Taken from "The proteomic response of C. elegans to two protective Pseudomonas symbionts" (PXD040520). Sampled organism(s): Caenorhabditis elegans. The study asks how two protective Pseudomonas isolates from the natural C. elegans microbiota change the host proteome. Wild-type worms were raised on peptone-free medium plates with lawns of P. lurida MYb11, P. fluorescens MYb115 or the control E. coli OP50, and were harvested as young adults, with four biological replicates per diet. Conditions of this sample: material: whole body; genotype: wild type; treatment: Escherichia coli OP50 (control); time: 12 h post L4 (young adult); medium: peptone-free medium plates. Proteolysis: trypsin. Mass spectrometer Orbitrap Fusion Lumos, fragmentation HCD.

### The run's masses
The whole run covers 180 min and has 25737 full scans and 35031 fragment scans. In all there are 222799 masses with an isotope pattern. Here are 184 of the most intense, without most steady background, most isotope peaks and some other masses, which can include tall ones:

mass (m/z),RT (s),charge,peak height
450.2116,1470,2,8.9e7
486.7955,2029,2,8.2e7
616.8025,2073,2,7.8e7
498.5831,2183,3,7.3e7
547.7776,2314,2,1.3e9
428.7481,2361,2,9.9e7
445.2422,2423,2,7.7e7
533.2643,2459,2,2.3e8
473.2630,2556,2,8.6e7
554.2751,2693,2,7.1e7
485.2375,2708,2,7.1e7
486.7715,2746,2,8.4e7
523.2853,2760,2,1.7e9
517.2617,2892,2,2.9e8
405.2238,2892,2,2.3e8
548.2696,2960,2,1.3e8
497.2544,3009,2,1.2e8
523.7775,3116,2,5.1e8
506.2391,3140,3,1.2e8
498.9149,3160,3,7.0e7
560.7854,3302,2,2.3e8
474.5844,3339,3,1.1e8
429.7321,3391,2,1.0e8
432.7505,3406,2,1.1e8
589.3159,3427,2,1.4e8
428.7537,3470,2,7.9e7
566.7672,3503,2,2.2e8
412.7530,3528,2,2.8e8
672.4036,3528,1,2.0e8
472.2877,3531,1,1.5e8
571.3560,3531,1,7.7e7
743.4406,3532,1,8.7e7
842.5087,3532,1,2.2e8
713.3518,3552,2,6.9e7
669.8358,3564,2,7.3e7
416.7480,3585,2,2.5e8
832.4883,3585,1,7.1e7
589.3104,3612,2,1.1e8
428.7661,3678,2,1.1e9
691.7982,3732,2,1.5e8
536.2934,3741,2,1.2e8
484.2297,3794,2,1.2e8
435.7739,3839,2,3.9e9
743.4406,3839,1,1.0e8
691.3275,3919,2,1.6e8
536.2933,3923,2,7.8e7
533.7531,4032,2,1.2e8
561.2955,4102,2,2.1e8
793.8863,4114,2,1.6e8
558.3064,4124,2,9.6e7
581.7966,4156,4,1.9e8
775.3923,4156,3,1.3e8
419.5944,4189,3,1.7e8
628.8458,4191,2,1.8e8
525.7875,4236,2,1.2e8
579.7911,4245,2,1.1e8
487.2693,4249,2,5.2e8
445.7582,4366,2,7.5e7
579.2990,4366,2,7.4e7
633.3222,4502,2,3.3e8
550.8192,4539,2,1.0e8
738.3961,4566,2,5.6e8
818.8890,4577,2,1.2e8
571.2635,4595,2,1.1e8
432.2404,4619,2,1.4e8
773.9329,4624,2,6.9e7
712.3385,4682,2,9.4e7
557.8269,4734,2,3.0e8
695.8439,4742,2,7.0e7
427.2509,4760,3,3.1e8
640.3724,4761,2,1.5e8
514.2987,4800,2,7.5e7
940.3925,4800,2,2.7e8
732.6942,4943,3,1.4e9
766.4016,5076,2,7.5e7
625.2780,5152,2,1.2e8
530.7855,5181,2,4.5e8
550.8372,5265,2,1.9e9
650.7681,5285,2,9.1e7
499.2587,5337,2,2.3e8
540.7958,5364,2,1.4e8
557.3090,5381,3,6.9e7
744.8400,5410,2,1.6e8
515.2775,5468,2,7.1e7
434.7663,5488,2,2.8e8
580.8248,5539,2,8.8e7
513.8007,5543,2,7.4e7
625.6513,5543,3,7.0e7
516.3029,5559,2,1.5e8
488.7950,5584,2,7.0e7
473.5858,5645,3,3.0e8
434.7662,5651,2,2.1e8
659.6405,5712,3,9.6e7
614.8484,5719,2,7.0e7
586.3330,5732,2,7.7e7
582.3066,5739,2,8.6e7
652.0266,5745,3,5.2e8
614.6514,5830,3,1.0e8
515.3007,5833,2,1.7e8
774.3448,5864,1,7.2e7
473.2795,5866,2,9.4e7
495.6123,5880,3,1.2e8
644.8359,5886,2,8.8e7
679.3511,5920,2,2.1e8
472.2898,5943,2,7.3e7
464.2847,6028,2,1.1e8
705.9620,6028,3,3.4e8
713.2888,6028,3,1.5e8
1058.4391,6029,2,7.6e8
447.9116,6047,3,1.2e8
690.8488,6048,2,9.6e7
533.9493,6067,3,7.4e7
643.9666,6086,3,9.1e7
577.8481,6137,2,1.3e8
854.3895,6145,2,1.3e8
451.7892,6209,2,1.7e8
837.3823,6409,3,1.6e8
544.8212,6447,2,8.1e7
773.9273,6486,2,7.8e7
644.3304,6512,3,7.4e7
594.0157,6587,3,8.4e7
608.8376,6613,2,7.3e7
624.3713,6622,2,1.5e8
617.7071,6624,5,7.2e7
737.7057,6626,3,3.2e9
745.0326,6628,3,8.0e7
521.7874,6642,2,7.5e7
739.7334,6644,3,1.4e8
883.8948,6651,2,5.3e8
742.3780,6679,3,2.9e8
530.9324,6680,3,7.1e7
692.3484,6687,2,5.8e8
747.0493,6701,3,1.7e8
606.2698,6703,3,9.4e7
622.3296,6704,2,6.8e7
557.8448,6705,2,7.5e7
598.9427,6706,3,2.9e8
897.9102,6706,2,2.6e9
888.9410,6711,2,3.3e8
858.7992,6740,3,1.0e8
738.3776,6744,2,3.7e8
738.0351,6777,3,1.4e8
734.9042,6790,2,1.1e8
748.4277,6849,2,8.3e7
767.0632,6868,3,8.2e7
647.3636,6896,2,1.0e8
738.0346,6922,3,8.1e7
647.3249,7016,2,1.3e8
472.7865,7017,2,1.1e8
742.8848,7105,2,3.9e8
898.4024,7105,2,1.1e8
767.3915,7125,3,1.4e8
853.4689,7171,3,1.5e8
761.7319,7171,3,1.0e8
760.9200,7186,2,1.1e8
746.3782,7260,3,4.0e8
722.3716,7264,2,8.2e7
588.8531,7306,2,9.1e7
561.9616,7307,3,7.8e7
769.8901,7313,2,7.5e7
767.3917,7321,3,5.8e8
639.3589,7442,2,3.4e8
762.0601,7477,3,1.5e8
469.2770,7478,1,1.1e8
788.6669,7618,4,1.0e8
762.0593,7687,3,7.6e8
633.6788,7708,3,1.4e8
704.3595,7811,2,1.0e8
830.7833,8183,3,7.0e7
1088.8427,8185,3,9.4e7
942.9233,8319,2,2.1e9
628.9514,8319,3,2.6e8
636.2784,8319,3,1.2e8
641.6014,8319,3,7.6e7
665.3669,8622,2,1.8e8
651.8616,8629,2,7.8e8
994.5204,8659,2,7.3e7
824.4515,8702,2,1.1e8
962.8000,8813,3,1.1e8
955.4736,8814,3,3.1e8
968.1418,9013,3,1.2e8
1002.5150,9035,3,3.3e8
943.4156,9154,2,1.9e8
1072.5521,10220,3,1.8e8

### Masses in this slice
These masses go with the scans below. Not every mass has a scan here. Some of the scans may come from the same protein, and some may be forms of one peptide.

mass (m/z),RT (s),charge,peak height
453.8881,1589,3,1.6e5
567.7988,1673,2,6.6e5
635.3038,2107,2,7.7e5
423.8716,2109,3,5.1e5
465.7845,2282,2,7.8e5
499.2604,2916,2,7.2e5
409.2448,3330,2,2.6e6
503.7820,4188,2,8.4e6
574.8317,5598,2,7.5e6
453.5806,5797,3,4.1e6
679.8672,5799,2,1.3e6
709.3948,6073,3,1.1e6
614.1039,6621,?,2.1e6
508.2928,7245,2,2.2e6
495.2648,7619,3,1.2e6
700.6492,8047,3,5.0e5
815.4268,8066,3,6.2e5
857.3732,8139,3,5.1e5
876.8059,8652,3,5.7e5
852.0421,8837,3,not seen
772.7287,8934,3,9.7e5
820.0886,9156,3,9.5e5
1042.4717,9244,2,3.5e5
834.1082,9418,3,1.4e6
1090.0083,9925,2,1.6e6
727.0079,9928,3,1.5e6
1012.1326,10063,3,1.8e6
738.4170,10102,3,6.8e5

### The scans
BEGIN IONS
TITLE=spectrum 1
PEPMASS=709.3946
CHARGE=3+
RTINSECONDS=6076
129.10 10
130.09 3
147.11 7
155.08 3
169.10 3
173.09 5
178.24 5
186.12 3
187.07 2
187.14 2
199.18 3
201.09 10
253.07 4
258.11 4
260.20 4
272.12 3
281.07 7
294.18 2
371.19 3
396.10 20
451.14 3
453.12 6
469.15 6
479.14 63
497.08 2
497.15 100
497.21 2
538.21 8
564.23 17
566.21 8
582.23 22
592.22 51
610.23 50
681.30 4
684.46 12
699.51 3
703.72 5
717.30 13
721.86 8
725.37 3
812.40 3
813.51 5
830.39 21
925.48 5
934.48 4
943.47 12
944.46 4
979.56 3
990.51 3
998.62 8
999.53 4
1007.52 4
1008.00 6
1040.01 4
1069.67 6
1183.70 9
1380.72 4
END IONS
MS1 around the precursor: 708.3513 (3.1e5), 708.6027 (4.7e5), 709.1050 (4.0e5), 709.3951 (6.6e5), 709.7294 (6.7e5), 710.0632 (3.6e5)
ID: KGTEDADLINAGKEPITLLK
Confidence: 99%
Alternative assignments: none
From: Probable succinyl-CoA:3-ketoacid coenzyme A transferase, mitochondrial (C05C10.3, Q09450)
What each peak is:
- 830.39: b8
- 717.30: b7
- 943.47: b9
- 684.46: y6
- 129.10: y1-H2O
- 1183.70: y11
- 998.62: y9
- 721.86: b14²⁺
- 147.11: y1
- 1069.67: y10
- 703.72: precursor-NH3³⁺
- 813.51: y7
- 925.48: b18-NH3²⁺
- 260.20: y2
- 999.53: y19²⁺
- 186.12: b2
- 169.10: b2-NH3
- 130.09: y1-NH3
- 187.14: y3²⁺

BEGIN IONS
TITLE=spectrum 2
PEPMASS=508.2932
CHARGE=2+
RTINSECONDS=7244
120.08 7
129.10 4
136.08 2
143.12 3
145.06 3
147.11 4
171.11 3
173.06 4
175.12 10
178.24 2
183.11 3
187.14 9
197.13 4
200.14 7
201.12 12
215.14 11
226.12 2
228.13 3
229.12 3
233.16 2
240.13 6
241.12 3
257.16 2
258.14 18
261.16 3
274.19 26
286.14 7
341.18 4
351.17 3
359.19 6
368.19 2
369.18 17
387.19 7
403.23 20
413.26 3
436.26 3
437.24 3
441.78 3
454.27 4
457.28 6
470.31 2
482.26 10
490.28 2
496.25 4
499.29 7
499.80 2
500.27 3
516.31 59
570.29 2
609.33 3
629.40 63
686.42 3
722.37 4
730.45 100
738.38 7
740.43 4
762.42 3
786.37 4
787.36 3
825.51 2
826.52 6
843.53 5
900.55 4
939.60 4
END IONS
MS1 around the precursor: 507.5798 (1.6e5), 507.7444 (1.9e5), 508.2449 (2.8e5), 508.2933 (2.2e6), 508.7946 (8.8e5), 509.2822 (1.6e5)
ID: N[Deamidated]GLTLIEVR
Confidence: 99%
Alternative assignments: none
From: Probable succinyl-CoA:3-ketoacid coenzyme A transferase, mitochondrial (C05C10.3, Q09450)
What each peak is:
- 730.45: y6
- 629.40: y5
- 516.31: y4
- 274.19: y2
- 403.23: y3
- 258.14: a3
- 369.18: b4-H2O
- 201.12: int(EV-CO)
- 215.14: int(LT)
- 175.12: y1
- 482.26: b5-H2O
- 187.14: int(LT-CO)
- 499.29: precursor-H2O²⁺
- 387.19: b4
- 286.14: b3
- 359.19: a4
- 843.53: y7
- 197.13: int(LT-H2O)
- 173.06: b2
- 900.55: y8
- 413.26: y7-H2O²⁺
- 500.27: b5
- 229.12: int(EV)
- 171.11: int(GL)
- 441.78: y8-H2O²⁺
- 143.12: int(GL-CO)
- 145.06: a2
- 825.51: y7-H2O
- 257.16: y2-NH3

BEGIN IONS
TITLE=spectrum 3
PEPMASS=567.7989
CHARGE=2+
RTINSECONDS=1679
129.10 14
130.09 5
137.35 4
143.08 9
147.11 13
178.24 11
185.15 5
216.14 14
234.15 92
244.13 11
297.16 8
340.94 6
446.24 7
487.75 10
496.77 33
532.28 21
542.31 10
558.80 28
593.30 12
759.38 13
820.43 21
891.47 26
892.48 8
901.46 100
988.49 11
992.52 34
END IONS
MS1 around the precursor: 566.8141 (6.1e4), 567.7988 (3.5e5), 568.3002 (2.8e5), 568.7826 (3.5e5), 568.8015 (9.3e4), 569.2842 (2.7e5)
ID: AATAARPFDSK
Confidence: 99%
Alternative assignments: none
From: Myosin-3 (myo-3, P12844)
What each peak is:
- 901.46: b9
- 234.15: y2
- 992.52: y9
- 496.77: y9²⁺
- 558.80: precursor-H2O²⁺
- 891.47: y8
- 820.43: y7
- 532.28: y10²⁺
- 129.10: y1-H2O
- 216.14: a3
- 147.11: y1
- 593.30: y5
- 988.49: b10
- 244.13: b3
- 487.75: y9-H2O²⁺
- 542.31: b6
- 143.08: b2
- 297.16: b4-H2O
- 446.24: y8²⁺
- 130.09: y1-NH3

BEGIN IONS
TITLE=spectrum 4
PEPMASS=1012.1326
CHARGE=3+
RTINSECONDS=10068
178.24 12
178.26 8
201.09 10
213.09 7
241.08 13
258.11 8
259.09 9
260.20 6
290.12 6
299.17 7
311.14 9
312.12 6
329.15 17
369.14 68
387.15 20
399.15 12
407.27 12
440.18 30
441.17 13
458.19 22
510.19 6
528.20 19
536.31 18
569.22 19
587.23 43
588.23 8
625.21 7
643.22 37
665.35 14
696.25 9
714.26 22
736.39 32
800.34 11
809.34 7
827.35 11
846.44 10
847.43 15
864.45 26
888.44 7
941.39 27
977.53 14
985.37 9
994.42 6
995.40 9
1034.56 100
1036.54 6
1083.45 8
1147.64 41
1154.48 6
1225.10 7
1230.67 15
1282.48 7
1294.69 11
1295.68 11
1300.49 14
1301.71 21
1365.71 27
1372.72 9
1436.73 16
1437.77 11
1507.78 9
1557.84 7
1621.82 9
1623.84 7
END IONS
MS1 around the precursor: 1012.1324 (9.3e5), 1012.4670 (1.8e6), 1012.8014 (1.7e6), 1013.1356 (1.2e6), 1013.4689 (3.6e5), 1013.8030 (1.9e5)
ID: EEQAEPDGEEDALNAAAM[Oxidation]LGIQAEEFLK
Confidence: 99%
Alternative assignments: none
From: Myosin-3 (myo-3, P12844)
What each peak is:
- 1034.56: y9
- 369.14: b3-H2O
- 587.23: b5
- 1147.64: y10
- 643.22: int(PDGEED)
- 736.39: y6
- 440.18: b4-H2O
- 1365.71: y12
- 864.45: y7
- 458.19: b4
- 1301.71: y12-CH4SO
- 387.15: b3
- 569.22: b5-H2O
- 528.20: int(PDGEE)
- 536.31: y4
- 329.15: int(EQA)
- 1436.73: y13
- 847.43: y7-NH3
- 977.53: y8
- 665.35: y5
- 1300.49: b12
- 241.08: b2-H2O
- 441.17: b4-NH3
- 399.15: int(EPDG)
- 407.27: y3
- 1294.69: y11
- 201.09: int(AE)
- 846.44: y7-H2O
- 1507.78: y14
- 259.09: b2
- 985.37: b9
- 1621.82: y15
- 311.14: int(EQA-H2O)
- 258.11: int(EQ)
- 299.17: int(ALN)
- 1557.84: y15-CH4SO
- 213.09: int(PD)
- 1282.48: b12-H2O
- 290.12: int(AAM[Oxidation])
- 260.20: y2

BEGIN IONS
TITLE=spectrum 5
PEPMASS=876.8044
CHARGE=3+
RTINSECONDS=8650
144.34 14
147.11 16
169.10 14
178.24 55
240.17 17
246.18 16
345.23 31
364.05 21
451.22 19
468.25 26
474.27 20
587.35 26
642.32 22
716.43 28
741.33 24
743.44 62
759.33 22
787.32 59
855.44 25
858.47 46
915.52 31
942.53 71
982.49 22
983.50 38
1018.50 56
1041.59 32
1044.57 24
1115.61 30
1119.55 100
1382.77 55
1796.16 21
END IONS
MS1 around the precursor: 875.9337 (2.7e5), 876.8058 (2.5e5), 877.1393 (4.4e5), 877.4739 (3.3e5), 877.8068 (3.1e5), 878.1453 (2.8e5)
ID: KASGVIDSALVLNQLTC[Carbamidomethyl]N[Deamidated]GVLEGIR
Confidence: 90%
Alternative assignments: none
From: Myosin-3 (myo-3, P12844)
What each peak is:
- 1119.55: y10
- 942.53: b10
- 743.44: y7
- 1018.50: y9
- 858.47: y8
- 1041.59: b11
- 345.23: y3
- 587.35: y5
- 474.27: y4

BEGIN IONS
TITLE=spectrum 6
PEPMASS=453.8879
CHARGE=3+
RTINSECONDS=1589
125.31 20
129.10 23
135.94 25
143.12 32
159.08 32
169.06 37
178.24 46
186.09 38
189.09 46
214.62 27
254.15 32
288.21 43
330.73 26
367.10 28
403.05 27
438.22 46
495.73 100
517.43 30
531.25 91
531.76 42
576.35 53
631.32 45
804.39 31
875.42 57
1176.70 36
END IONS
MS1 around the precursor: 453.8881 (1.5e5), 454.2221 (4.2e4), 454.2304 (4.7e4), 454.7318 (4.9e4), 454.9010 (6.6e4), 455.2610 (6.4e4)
ID: ANLADAEERNEK
Confidence: 90%
Alternative assignments: none
From: Myosin-3 (myo-3, P12844)
What each peak is:
- 495.73: y8²⁺
- 531.25: y9²⁺
- 875.42: y7
- 438.22: y7²⁺
- 186.09: b2
- 169.06: b2-NH3
- 804.39: y6
- 129.10: y1-H2O

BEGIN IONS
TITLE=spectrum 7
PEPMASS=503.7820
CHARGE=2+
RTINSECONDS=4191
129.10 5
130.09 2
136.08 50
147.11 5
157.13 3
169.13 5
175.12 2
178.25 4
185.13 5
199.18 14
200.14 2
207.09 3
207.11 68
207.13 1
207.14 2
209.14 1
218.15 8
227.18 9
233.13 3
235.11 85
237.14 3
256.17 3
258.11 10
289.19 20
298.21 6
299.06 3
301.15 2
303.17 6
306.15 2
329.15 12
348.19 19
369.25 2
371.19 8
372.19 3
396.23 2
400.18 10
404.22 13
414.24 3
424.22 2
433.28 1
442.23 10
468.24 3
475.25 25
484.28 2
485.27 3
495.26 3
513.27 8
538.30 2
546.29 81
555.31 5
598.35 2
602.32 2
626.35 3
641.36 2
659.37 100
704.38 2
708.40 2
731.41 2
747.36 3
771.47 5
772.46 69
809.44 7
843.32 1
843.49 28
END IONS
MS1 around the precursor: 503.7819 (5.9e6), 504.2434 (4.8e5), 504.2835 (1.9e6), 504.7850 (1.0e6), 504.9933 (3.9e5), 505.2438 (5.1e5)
ID: YAILAADAAK
Confidence: 99%
Alternative assignments: none
From: Myosin-3 (myo-3, P12844)
What each peak is:
- 659.37: y7
- 235.11: b2
- 546.29: y6
- 772.46: y8
- 207.11: a2
- 136.08: Y immonium
- 843.49: y9
- 475.25: y5
- 289.19: y3
- 348.19: b3
- 199.18: int(IL-CO)
- 404.22: y4
- 329.15: int(AADA)
- 258.11: int(AAD)
- 227.18: int(IL)
- 218.15: y2
- 371.19: int(LAAD)
- 298.21: int(AIL)
- 147.11: y1
- 185.13: int(AI)
- 129.10: y1-H2O
- 157.13: int(AI-CO)
- 256.17: int(LAA)
- 130.09: y1-NH3
- 641.36: y7-H2O
- 369.25: int(AILA)
- 200.14: y2-H2O

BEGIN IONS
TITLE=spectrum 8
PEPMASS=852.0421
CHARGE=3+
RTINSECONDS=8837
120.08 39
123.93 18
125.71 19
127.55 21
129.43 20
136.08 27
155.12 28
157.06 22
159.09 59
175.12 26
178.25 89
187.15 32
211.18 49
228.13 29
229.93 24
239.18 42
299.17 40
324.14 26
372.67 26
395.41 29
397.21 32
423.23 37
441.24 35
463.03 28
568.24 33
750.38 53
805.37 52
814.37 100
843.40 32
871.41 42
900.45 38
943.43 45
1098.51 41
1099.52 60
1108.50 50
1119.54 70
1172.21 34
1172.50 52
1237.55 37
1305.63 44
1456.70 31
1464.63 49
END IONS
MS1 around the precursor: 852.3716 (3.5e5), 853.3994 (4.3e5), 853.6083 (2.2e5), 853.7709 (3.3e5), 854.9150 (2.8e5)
ID: LTQEAFDIMGFEDNETM[Oxidation]DLYR
Confidence: 90%
Alternative assignments: none
From: Myosin-3 (myo-3, P12844)
What each peak is:
- 814.37: y6
- 805.37: b7
- 1172.50: y9
- 1108.50: y9-CH4SO
- 943.43: y7
- 120.08: F immonium
- 900.45: b8-H2O
- 1237.55: y10-CH4SO
- 187.15: a2
- 136.08: Y immonium
- 175.12: y1

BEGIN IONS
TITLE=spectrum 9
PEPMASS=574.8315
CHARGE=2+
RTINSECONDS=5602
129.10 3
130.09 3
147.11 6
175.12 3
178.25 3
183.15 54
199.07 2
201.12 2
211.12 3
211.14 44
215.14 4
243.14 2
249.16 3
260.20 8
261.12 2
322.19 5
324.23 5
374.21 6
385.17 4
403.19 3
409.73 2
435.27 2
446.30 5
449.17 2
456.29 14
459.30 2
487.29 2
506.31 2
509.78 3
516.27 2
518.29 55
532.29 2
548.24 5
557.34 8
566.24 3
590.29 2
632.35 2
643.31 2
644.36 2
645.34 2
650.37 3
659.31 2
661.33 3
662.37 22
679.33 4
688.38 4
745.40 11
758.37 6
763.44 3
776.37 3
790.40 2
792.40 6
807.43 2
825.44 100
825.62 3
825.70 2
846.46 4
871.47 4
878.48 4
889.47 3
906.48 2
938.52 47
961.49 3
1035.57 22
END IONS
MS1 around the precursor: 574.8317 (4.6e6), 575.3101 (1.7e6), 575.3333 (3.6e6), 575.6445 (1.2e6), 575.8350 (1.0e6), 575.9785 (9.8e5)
ID: LPIYSESVIK
Confidence: 99%
Alternative assignments: none
From: Myosin-3 (myo-3, P12844)
What each peak is:
- 825.44: y7
- 518.29: y9²⁺
- 183.15: a2
- 938.52: y8
- 211.14: b2
- 662.37: y6
- 1035.57: y9
- 260.20: y2
- 147.11: y1
- 374.21: int(PIY)
- 446.30: y4
- 324.23: b3
- 871.47: b8-H2O
- 403.19: int(SESV)
- 509.78: y9-NH3²⁺
- 129.10: y1-H2O
- 130.09: y1-NH3
- 889.47: b8
- 487.29: b4
- 590.29: int(PIYSE)
- 807.43: y7-H2O
- 459.30: a4
- 644.36: y6-H2O
- 790.40: b7

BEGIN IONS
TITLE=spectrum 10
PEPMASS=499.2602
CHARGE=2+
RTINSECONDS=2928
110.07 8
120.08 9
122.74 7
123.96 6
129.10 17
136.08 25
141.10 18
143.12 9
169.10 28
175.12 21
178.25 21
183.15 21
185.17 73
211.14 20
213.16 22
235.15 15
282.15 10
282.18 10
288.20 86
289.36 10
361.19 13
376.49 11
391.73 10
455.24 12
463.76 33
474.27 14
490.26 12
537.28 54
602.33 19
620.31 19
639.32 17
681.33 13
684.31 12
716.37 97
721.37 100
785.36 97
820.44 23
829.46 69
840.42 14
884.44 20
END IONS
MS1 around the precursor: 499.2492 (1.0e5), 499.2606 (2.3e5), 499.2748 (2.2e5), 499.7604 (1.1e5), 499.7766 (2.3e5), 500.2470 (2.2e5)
ID: IVTM[Oxidation]FQSR
Confidence: 99%
Alternative assignments: none
From: Myosin-3 (myo-3, P12844)
What each peak is:
- 721.37: y6-CH4SO
- 785.36: y6
- 185.17: a2
- 537.28: y4
- 820.44: y7-CH4SO
- 213.16: b2
- 175.12: y1
- 884.44: y7
- 490.26: precursor-H2O²⁺
- 684.31: y5
- 120.08: F immonium

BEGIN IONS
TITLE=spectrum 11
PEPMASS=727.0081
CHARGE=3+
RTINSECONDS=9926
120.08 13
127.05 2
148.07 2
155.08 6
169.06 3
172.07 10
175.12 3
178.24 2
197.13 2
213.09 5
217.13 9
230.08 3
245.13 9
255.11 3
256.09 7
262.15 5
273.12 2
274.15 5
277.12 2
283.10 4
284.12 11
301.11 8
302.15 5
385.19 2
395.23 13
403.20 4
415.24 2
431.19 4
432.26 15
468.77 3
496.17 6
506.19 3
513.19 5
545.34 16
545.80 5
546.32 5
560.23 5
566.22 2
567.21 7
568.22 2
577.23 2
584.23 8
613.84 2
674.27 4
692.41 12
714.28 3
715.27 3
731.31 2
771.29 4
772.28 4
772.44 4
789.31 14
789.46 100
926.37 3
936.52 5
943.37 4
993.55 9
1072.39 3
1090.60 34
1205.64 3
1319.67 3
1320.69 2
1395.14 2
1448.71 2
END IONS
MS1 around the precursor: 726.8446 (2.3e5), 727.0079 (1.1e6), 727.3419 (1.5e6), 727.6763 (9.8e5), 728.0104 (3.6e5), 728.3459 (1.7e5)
ID: [Acetyl]-SGNPDAFENDPGFPFLGISR
Confidence: 99%
Alternative assignments: none
From: Myosin-3 (myo-3, P12844)
What each peak is:
- 789.46: y7
- 1090.60: y10
- 545.34: y5
- 432.26: y4
- 120.08: F immonium
- 395.23: y7²⁺
- 692.41: y6
- 284.12: int(PDA)
- 172.07: int(GN)
- 993.55: y9
- 245.13: y2-NH3
- 584.23: b6
- 301.11: b3
- 567.21: b6-NH3
- 496.17: b5-NH3
- 155.08: int(PG)
- 560.23: int(PDAFE)
- 513.19: b5
- 213.09: int(PD)
- 545.80: y10²⁺
- 936.52: y8
- 302.15: int(PGF)
- 262.15: y2
- 431.19: int(PDAF)
- 283.10: b3-H2O
- 772.44: y7-NH3
- 175.12: y1
- 169.06: b2-H2O
- 230.08: int(ND)
- 1205.64: y11
- 1319.67: y12
- 1072.39: b10-NH3
- 506.19: int(FEND)
- 468.77: y8²⁺
- 1448.71: y13
- 731.31: b7
- 277.12: int(FE)
- 273.12: a3
- 566.22: b6-H2O

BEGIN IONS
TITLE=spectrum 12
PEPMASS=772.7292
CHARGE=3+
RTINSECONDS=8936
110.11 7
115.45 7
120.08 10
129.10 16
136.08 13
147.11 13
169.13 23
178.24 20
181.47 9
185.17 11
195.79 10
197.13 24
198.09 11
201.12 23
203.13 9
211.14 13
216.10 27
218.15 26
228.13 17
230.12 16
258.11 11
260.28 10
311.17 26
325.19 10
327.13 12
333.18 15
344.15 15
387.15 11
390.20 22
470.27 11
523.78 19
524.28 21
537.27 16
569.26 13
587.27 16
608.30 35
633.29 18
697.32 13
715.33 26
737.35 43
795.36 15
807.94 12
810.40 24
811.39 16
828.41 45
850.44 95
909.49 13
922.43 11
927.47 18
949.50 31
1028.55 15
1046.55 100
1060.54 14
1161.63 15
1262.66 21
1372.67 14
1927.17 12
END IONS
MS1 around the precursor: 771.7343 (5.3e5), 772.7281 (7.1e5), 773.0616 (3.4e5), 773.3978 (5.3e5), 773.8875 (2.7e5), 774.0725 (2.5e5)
ID: GGTLEEQIVQTNPVLEAFGN[Deamidated]AK
Confidence: 99%
Alternative assignments: none
From: Myosin-3 (myo-3, P12844)
What each peak is:
- 1046.55: y10
- 850.44: y8
- 828.41: b8
- 737.35: y7
- 608.30: y6
- 949.50: y9
- 216.10: b3
- 311.17: b4-H2O
- 218.15: y2
- 715.33: b7
- 197.13: int(PV)
- 810.40: b8-H2O
- 201.12: y2-NH3
- 169.13: int(PV-CO)
- 390.20: y4
- 524.28: y10²⁺ 13C
- 523.78: y10²⁺
- 927.47: b9
- 228.13: int(VQ)
- 537.27: y5
- 129.10: y1-H2O
- 811.39: b8-NH3
- 587.27: b6
- 230.12: int(QT)
- 1028.55: y10-H2O
- 333.18: y3
- 1372.67: y13-NH3
- 909.49: b9-H2O
- 697.32: b7-H2O
- 147.11: y1
- 569.26: b6-H2O
- 198.09: b3-H2O
- 387.15: int(EEQ)
- 258.11: int(EQ)
- 120.08: F immonium

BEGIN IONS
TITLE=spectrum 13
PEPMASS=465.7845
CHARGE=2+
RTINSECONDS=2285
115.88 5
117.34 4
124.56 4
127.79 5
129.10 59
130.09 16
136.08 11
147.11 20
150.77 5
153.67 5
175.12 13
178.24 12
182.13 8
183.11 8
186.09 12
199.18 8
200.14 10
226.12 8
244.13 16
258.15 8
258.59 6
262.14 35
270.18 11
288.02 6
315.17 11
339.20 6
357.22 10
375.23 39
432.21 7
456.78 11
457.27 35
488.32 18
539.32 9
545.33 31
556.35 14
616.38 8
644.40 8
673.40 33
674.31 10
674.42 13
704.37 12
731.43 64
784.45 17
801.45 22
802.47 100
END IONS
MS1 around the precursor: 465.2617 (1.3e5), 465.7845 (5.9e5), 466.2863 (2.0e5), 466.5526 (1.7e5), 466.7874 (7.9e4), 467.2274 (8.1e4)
ID: KASVGILDK
Confidence: 99%
Alternative assignments: none
From: Myosin-3 (myo-3, P12844)
What each peak is:
- 802.47: y8
- 731.43: y7
- 129.10: y1-H2O
- 375.23: y3
- 262.14: y2
- 457.27: precursor-NH3²⁺
- 545.33: y5
- 147.11: y1
- 784.45: b8
- 244.13: y2-H2O
- 130.09: y1-NH3
- 556.35: b6
- 270.18: int(VGI)
- 315.17: int(ASVG)
- 456.78: precursor-H2O²⁺
- 200.14: b2
- 357.22: y3-H2O
- 539.32: b6-NH3
- 644.40: y6
- 183.11: b2-NH3
- 182.13: b2-H2O
- 258.15: int(ASV)

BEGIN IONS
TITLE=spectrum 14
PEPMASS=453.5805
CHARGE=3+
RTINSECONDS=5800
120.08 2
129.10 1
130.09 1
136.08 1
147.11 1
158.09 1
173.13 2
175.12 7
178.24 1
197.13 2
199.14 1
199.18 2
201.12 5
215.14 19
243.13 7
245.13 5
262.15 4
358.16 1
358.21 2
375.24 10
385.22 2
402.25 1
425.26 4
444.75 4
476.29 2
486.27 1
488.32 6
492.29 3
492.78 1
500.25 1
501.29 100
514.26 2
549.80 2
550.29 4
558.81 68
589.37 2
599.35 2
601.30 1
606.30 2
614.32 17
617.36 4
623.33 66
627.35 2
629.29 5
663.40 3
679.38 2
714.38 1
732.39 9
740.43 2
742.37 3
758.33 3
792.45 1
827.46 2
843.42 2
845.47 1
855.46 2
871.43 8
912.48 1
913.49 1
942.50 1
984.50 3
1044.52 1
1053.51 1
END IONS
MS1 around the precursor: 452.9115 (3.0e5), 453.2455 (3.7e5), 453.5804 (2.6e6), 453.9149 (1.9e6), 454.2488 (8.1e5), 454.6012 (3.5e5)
ID: LEDLRDEILSR
Confidence: 99%
Alternative assignments: none
From: Myosin-3 (myo-3, P12844)
What each peak is:
- 501.29: y8²⁺
- 558.81: y9²⁺
- 623.33: y10²⁺
- 215.14: a2
- 614.32: y10-H2O²⁺
- 375.24: y3
- 732.39: y6
- 175.12: y1
- 243.13: b2
- 488.32: y4
- 245.13: y2-NH3
- 201.12: int(LS)
- 617.36: y5
- 262.15: y2
- 444.75: y7²⁺
- 550.29: y9-NH3²⁺
- 492.29: y8-H2O²⁺
- 984.50: b8
- 742.37: b6
- 173.13: int(LS-CO)
- 358.21: y3-NH3
- 514.26: int(EDLR)
- 599.35: y5-H2O
- 627.35: b5
- 385.22: int(DLR)
- 549.80: y9-H2O²⁺
- 358.16: b3
- 714.38: y6-H2O
- 158.09: y1-NH3
- 492.78: y8-NH3²⁺
- 500.25: int(DLRD)

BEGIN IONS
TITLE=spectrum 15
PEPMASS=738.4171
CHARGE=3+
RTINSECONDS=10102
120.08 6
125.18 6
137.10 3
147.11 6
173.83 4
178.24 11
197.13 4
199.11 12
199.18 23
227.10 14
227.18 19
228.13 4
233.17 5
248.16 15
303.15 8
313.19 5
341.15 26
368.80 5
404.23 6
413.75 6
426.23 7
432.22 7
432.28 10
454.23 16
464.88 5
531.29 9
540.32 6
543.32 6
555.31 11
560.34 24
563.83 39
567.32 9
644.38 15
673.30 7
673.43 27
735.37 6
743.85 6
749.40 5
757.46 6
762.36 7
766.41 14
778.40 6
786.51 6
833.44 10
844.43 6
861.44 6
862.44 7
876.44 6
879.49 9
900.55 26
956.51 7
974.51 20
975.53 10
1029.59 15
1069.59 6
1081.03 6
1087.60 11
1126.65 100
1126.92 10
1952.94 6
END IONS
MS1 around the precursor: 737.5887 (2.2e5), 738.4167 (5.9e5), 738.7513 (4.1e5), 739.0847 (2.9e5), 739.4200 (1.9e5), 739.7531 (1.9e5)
ID: LLVGGFGLC[Carbamidomethyl]GIPENLIQAITK
Confidence: 99%
Alternative assignments: none
From: Probable succinyl-CoA:3-ketoacid coenzyme A transferase, mitochondrial (C05C10.3, Q09450)
What each peak is:
- 1126.65: y10
- 563.83: y10²⁺
- 673.43: y6
- 900.55: y8
- 341.15: int(PEN)
- 560.34: y5
- 199.18: a2
- 974.51: b10
- 227.18: b2
- 454.23: int(IPEN)
- 644.38: b7
- 1029.59: y9
- 248.16: y2
- 227.10: int(PE)
- 199.11: int(PE-CO)
- 1087.60: b11
- 555.31: y10-NH3²⁺
- 432.28: y4
- 956.51: b10-H2O
- 543.32: y5-NH3
- 786.51: y7
- 757.46: b8
- 147.11: y1
- 120.08: F immonium
- 1069.59: b11-H2O
- 313.19: int(IQA)

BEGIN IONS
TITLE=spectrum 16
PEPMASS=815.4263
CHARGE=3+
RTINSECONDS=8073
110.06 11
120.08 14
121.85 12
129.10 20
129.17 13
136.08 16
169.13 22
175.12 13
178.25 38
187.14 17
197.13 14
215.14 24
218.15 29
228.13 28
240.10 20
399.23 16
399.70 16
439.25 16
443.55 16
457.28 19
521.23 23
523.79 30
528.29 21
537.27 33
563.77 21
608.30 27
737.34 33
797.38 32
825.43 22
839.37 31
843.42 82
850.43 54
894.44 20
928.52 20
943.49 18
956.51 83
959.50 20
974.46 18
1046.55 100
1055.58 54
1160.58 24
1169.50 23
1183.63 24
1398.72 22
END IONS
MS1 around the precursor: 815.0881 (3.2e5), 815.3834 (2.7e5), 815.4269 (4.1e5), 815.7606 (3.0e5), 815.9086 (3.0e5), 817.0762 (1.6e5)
Against scan 12, the neutral mass is about 128.09 Da heavier. The peaks in common include that scan's y2, y5, y6, y7, y8, y10 and y10²⁺. Moved by the same mass: scan 12's b7 to 843.42 (b8 here), b8 to 956.51 (b9 here), b9 to 1055.58 (b10 here).
ID: KGGTLEEQIVQTNPVLEAFGN[Deamidated]AK
Confidence: 95%
Alternative assignments: none
From: Myosin-3 (myo-3, P12844)
What each peak is:
- 1046.55: y10
- 956.51: b9
- 843.42: b8
- 1055.58: b10
- 850.43: y8
- 537.27: y5
- 737.34: y7
- 523.79: y10²⁺
- 218.15: y2
- 228.13: int(VQ)
- 608.30: y6
- 1160.58: y11
- 215.14: int(TL)
- 1183.63: b11
- 169.13: int(PV-CO)
- 1398.72: b13
- 528.29: b10²⁺
- 129.10: y1-H2O
- 928.52: a9
- 457.28: b5
- 187.14: int(TL-CO)
- 439.25: int(PVLE)
- 197.13: int(PV)
- 120.08: F immonium

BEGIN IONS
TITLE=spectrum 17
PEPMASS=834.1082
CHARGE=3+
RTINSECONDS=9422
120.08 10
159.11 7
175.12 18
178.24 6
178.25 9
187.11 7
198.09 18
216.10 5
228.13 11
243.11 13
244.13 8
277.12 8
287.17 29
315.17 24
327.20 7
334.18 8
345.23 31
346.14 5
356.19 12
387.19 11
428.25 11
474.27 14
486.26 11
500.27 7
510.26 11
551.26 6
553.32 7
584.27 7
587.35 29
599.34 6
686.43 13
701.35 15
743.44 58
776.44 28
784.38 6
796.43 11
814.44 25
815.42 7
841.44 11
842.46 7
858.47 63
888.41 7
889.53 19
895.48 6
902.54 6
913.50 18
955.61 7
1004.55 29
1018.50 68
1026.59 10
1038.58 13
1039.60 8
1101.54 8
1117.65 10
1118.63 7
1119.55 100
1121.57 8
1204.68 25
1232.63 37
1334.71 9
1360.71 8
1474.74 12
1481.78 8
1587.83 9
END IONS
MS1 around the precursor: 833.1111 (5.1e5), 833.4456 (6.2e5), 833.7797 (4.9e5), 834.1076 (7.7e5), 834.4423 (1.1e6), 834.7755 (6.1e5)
Compared with scan 5, this peptide measures about 128.09 Da lighter. Shared peaks include that scan's y3, y4, y5, y7, y8, y9 and y10. Moved by the same mass: that scan's b10 to 814.44 (b9 here), b11 to 913.50 (b10 here).
ID: ASGVIDSALVLNQLTC[Carbamidomethyl]N[Deamidated]GVLEGIR
Confidence: 99%
Alternative assignments: none
From: Myosin-3 (myo-3, P12844)
What each peak is:
- 1119.55: y10
- 1018.50: y9
- 858.47: y8
- 743.44: y7
- 1232.63: y11
- 345.23: y3
- 287.17: a4
- 587.35: y5
- 814.44: b9
- 315.17: b4
- 198.09: b3-H2O
- 913.50: b10
- 175.12: y1
- 701.35: b8
- 474.27: y4
- 686.43: y6
- 243.11: int(NQ)
- 1474.74: y13
- 356.19: int(LNQ)
- 841.44: y8-NH3
- 387.19: int(IDSA)
- 228.13: int(LN)
- 796.43: b9-H2O
- 428.25: b5
- 1026.59: b11
- 1587.83: y14
- 1101.54: y10-H2O
- 244.13: int(SGV)
- 327.20: int(VLN)
- 216.10: b3

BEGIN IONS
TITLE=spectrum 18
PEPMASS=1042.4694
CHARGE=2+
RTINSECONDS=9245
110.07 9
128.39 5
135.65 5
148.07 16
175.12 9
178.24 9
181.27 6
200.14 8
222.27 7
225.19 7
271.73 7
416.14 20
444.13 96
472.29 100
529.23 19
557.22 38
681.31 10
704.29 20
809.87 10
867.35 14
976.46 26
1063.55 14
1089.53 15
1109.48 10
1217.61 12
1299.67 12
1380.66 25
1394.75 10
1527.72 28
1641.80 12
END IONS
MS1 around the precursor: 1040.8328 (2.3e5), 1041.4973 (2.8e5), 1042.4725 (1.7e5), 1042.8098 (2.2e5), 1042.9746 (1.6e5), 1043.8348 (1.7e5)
ID: C[Pyro-carbamidomethyl]YHIFYQIMSGNDPSLR
Confidence: 70%
Alternative assignments: none of these (prob. 30%)
From: Myosin-3 (myo-3, P12844), if the peptide is right
What each peak is:
- 472.29: y4
- 444.13: b3
- 557.22: b4
- 1527.72: y13
- 976.46: y9
- 1380.66: y12
- 416.14: a3
- 704.29: b5
- 529.23: a4
- 1089.53: y10
- 867.35: b6
- 1217.61: y11
- 175.12: y1
- 110.07: H immonium

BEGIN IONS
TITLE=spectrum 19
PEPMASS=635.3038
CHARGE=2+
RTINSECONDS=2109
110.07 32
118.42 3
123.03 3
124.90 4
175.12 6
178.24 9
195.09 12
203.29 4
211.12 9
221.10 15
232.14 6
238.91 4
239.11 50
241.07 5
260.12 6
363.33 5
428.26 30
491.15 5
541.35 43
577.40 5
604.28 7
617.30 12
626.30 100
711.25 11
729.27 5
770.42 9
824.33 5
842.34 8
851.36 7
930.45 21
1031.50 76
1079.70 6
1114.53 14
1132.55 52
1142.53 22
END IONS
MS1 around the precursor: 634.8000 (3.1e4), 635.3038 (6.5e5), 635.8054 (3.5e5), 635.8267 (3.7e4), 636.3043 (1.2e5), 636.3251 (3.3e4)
ID: HTTC[Carbamidomethyl]NDLPVGR
Confidence: 99%
Alternative assignments: none
From: Probable peroxiredoxin prdx-3 (prdx-3, Q21824)
What each peak is:
- 626.30: precursor-H2O²⁺
- 1031.50: y9
- 1132.55: y10
- 239.11: b2
- 541.35: y5
- 110.07: H immonium
- 428.26: y4
- 930.45: y8
- 221.10: b2-H2O
- 1114.53: y10-H2O
- 711.25: b6-H2O
- 211.12: a2
- 770.42: y7
- 842.34: b7
- 175.12: y1
- 232.14: y2
- 729.27: b6
- 824.33: b7-H2O

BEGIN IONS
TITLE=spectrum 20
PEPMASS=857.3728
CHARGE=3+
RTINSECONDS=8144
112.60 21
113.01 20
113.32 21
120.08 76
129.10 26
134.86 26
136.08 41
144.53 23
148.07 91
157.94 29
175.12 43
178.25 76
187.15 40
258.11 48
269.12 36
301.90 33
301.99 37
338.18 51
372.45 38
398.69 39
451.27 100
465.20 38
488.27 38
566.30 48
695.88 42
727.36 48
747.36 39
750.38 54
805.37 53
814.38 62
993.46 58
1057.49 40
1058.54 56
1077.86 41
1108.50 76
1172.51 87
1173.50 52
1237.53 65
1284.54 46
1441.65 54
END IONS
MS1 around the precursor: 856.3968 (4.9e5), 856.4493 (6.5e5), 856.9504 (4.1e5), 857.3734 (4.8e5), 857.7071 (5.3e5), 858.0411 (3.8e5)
Relative to scan 8, this peptide measures about 15.99 Da heavier. Shared peaks include that scan's b7, y1, y6 and y9.
ID: LTQEAFDIM[Oxidation]GFEDNETM[Oxidation]DLYR
Confidence: 90%
Alternative assignments: none
From: Myosin-3 (myo-3, P12844)
What each peak is:
- 451.27: y3
- 1172.51: y9
- 120.08: F immonium
- 1108.50: y9-CH4SO
- 814.38: y6
- 750.38: y6-CH4SO
- 805.37: b7
- 338.18: y2
- 566.30: y4
- 1284.54: y10-NH3
- 175.12: y1
- 136.08: Y immonium
- 1057.49: y8
- 187.15: a2
- 398.69: y6-H2O²⁺

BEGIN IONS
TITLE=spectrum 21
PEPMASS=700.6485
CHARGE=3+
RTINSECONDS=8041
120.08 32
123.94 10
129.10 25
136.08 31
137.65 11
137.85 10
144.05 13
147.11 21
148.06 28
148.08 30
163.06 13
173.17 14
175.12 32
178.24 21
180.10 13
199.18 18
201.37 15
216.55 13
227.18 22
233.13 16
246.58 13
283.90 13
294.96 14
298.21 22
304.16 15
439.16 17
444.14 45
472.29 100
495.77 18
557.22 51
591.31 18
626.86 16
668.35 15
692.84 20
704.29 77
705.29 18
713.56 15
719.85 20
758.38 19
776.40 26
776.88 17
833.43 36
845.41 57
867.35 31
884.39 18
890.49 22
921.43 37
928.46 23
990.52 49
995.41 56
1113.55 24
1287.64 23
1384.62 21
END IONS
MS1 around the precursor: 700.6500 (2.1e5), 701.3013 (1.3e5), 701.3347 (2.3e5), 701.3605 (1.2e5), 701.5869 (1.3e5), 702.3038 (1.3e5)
ID: C[Pyro-carbamidomethyl]YHIFYQIM[Oxidation]SGNDPSLR
Confidence: 70%
Alternative assignments: none of these (prob. 30%)
From: Myosin-3 (myo-3, P12844), if the peptide is right
What each peak is:
- 472.29: y4
- 704.29: b5
- 845.41: y8
- 995.41: b7
- 557.22: b4
- 444.14: b3
- 120.08: F immonium
- 175.12: y1
- 136.08: Y immonium
- 867.35: b6
- 758.38: y7

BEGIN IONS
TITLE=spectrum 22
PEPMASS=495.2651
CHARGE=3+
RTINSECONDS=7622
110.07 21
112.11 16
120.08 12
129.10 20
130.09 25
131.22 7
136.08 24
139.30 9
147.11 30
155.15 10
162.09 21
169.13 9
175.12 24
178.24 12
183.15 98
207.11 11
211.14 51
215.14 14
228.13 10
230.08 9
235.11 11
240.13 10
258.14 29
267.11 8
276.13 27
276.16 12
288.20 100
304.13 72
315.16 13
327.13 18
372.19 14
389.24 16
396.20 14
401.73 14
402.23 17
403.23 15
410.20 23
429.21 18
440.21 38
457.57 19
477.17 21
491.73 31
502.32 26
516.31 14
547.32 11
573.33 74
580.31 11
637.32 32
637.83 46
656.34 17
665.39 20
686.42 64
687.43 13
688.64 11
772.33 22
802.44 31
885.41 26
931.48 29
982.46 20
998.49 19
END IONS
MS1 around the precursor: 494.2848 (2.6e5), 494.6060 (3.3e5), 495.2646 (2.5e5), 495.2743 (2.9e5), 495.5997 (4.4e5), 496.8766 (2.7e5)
ID: [Delta:H(2)C(2)]-LAGGDIEHYLLEK
Confidence: 85%
Alternative assignments: none of these (prob. 15%)
From: Myosin-3 (myo-3, P12844)
What each peak is:
- 183.15: a2
- 211.14: b2
- 637.83: y11²⁺ 13C
- 440.21: b5
- 637.32: y11²⁺
- 491.73: b9²⁺
- 802.44: y6
- 147.11: y1
- 931.48: y7
- 258.14: y2-H2O
- 502.32: y4
- 130.09: y1-NH3
- 136.08: Y immonium
- 410.20: b8²⁺
- 110.07: H immonium
- 665.39: y5
- 129.10: y1-H2O
- 982.46: b9
- 112.11: a1
- 389.24: y3
- 401.73: y6²⁺
- 230.08: int(GGD)
- 267.11: int(EH)

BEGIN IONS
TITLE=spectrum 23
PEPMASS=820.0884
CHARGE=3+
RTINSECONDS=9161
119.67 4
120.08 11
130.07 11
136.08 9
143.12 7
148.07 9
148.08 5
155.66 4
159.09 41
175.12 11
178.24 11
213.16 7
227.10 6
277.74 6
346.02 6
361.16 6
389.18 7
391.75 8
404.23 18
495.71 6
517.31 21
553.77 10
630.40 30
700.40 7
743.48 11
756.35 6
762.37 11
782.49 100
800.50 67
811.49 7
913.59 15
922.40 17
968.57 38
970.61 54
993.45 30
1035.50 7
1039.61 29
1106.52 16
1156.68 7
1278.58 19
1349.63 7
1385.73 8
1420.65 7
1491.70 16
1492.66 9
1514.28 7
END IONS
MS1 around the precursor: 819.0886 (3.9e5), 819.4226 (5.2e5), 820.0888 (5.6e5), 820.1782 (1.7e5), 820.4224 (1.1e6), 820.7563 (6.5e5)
ID: GLTC[Carbamidomethyl]VSNNAGVDNWGLGLLLQTR
Confidence: 90%
Alternative assignments: none
From: Probable succinyl-CoA:3-ketoacid coenzyme A transferase, mitochondrial (C05C10.3, Q09450)
What each peak is:
- 782.49: y7-H2O
- 800.50: y7
- 970.61: y9
- 159.09: W immonium
- 630.40: y5
- 517.31: y4
- 404.23: y3
- 913.59: y8
- 175.12: y1
- 743.48: y6
- 391.75: y7-H2O²⁺
- 143.12: a2
- 1156.68: y10

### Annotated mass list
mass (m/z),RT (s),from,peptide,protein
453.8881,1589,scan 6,ANLADAEERNEK,myo-3
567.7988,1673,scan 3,AATAARPFDSK,myo-3
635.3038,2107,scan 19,HTTC[Carbamidomethyl]NDLPVGR,prdx-3
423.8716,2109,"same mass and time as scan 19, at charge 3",HTTC[Carbamidomethyl]NDLPVGR,prdx-3
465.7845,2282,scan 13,KASVGILDK,myo-3
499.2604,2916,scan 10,IVTM[Oxidation]FQSR,myo-3
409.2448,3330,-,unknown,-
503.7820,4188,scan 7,YAILAADAAK,myo-3
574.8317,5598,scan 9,LPIYSESVIK,myo-3
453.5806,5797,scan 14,LEDLRDEILSR,myo-3
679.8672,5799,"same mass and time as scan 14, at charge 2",LEDLRDEILSR,myo-3
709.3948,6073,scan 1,KGTEDADLINAGKEPITLLK,C05C10.3
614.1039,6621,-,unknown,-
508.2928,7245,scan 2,N[Deamidated]GLTLIEVR,C05C10.3
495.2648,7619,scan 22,[Delta:H(2)C(2)]-LAGGDIEHYLLEK,myo-3
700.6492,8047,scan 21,C[Pyro-carbamidomethyl]YHIFYQIM[Oxidation]SGNDPSLR (uncertain),"myo-3, if the peptide is right"
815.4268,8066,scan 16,KGGTLEEQIVQTNPVLEAFGN[Deamidated]AK,myo-3
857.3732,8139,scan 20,LTQEAFDIM[Oxidation]GFEDNETM[Oxidation]DLYR,myo-3
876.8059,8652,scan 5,KASGVIDSALVLNQLTC[Carbamidomethyl]N[Deamidated]GVLEGIR,myo-3
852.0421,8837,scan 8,LTQEAFDIMGFEDNETM[Oxidation]DLYR,myo-3
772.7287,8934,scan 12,GGTLEEQIVQTNPVLEAFGN[Deamidated]AK,myo-3
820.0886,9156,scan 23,GLTC[Carbamidomethyl]VSNNAGVDNWGLGLLLQTR,C05C10.3
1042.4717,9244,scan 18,C[Pyro-carbamidomethyl]YHIFYQIMSGNDPSLR (uncertain),"myo-3, if the peptide is right"
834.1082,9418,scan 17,ASGVIDSALVLNQLTC[Carbamidomethyl]N[Deamidated]GVLEGIR,myo-3
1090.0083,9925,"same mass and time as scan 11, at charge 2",[Acetyl]-SGNPDAFENDPGFPFLGISR,myo-3
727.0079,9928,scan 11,[Acetyl]-SGNPDAFENDPGFPFLGISR,myo-3
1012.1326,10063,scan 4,EEQAEPDGEEDALNAAAM[Oxidation]LGIQAEEFLK,myo-3
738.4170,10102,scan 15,LLVGGFGLC[Carbamidomethyl]GIPENLIQAITK,C05C10.3

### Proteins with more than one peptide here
- Scans 1, 2, 15 and 23: 4 peptides of Probable succinyl-CoA:3-ketoacid coenzyme A transferase, mitochondrial (C05C10.3, Q09450). These scans cover residues 56-76, 81-103, 354-373 and 480-488 of its 521 residues.
- Scans 3, 4, 5, 6, 7, 8, 9, 10, 11, 12, 13, 14, 16, 17, 20 and 22: 15 peptides of Myosin-3 (myo-3, P12844). These scans cover residues 2-21, 25-35, 132-141, 215-237, 261-273, 334-354, 373-400, 691-715, 734-743, 749-757, 786-804 and 909-920 of its 1969 residues. Scans 18 and 21 may belong here too.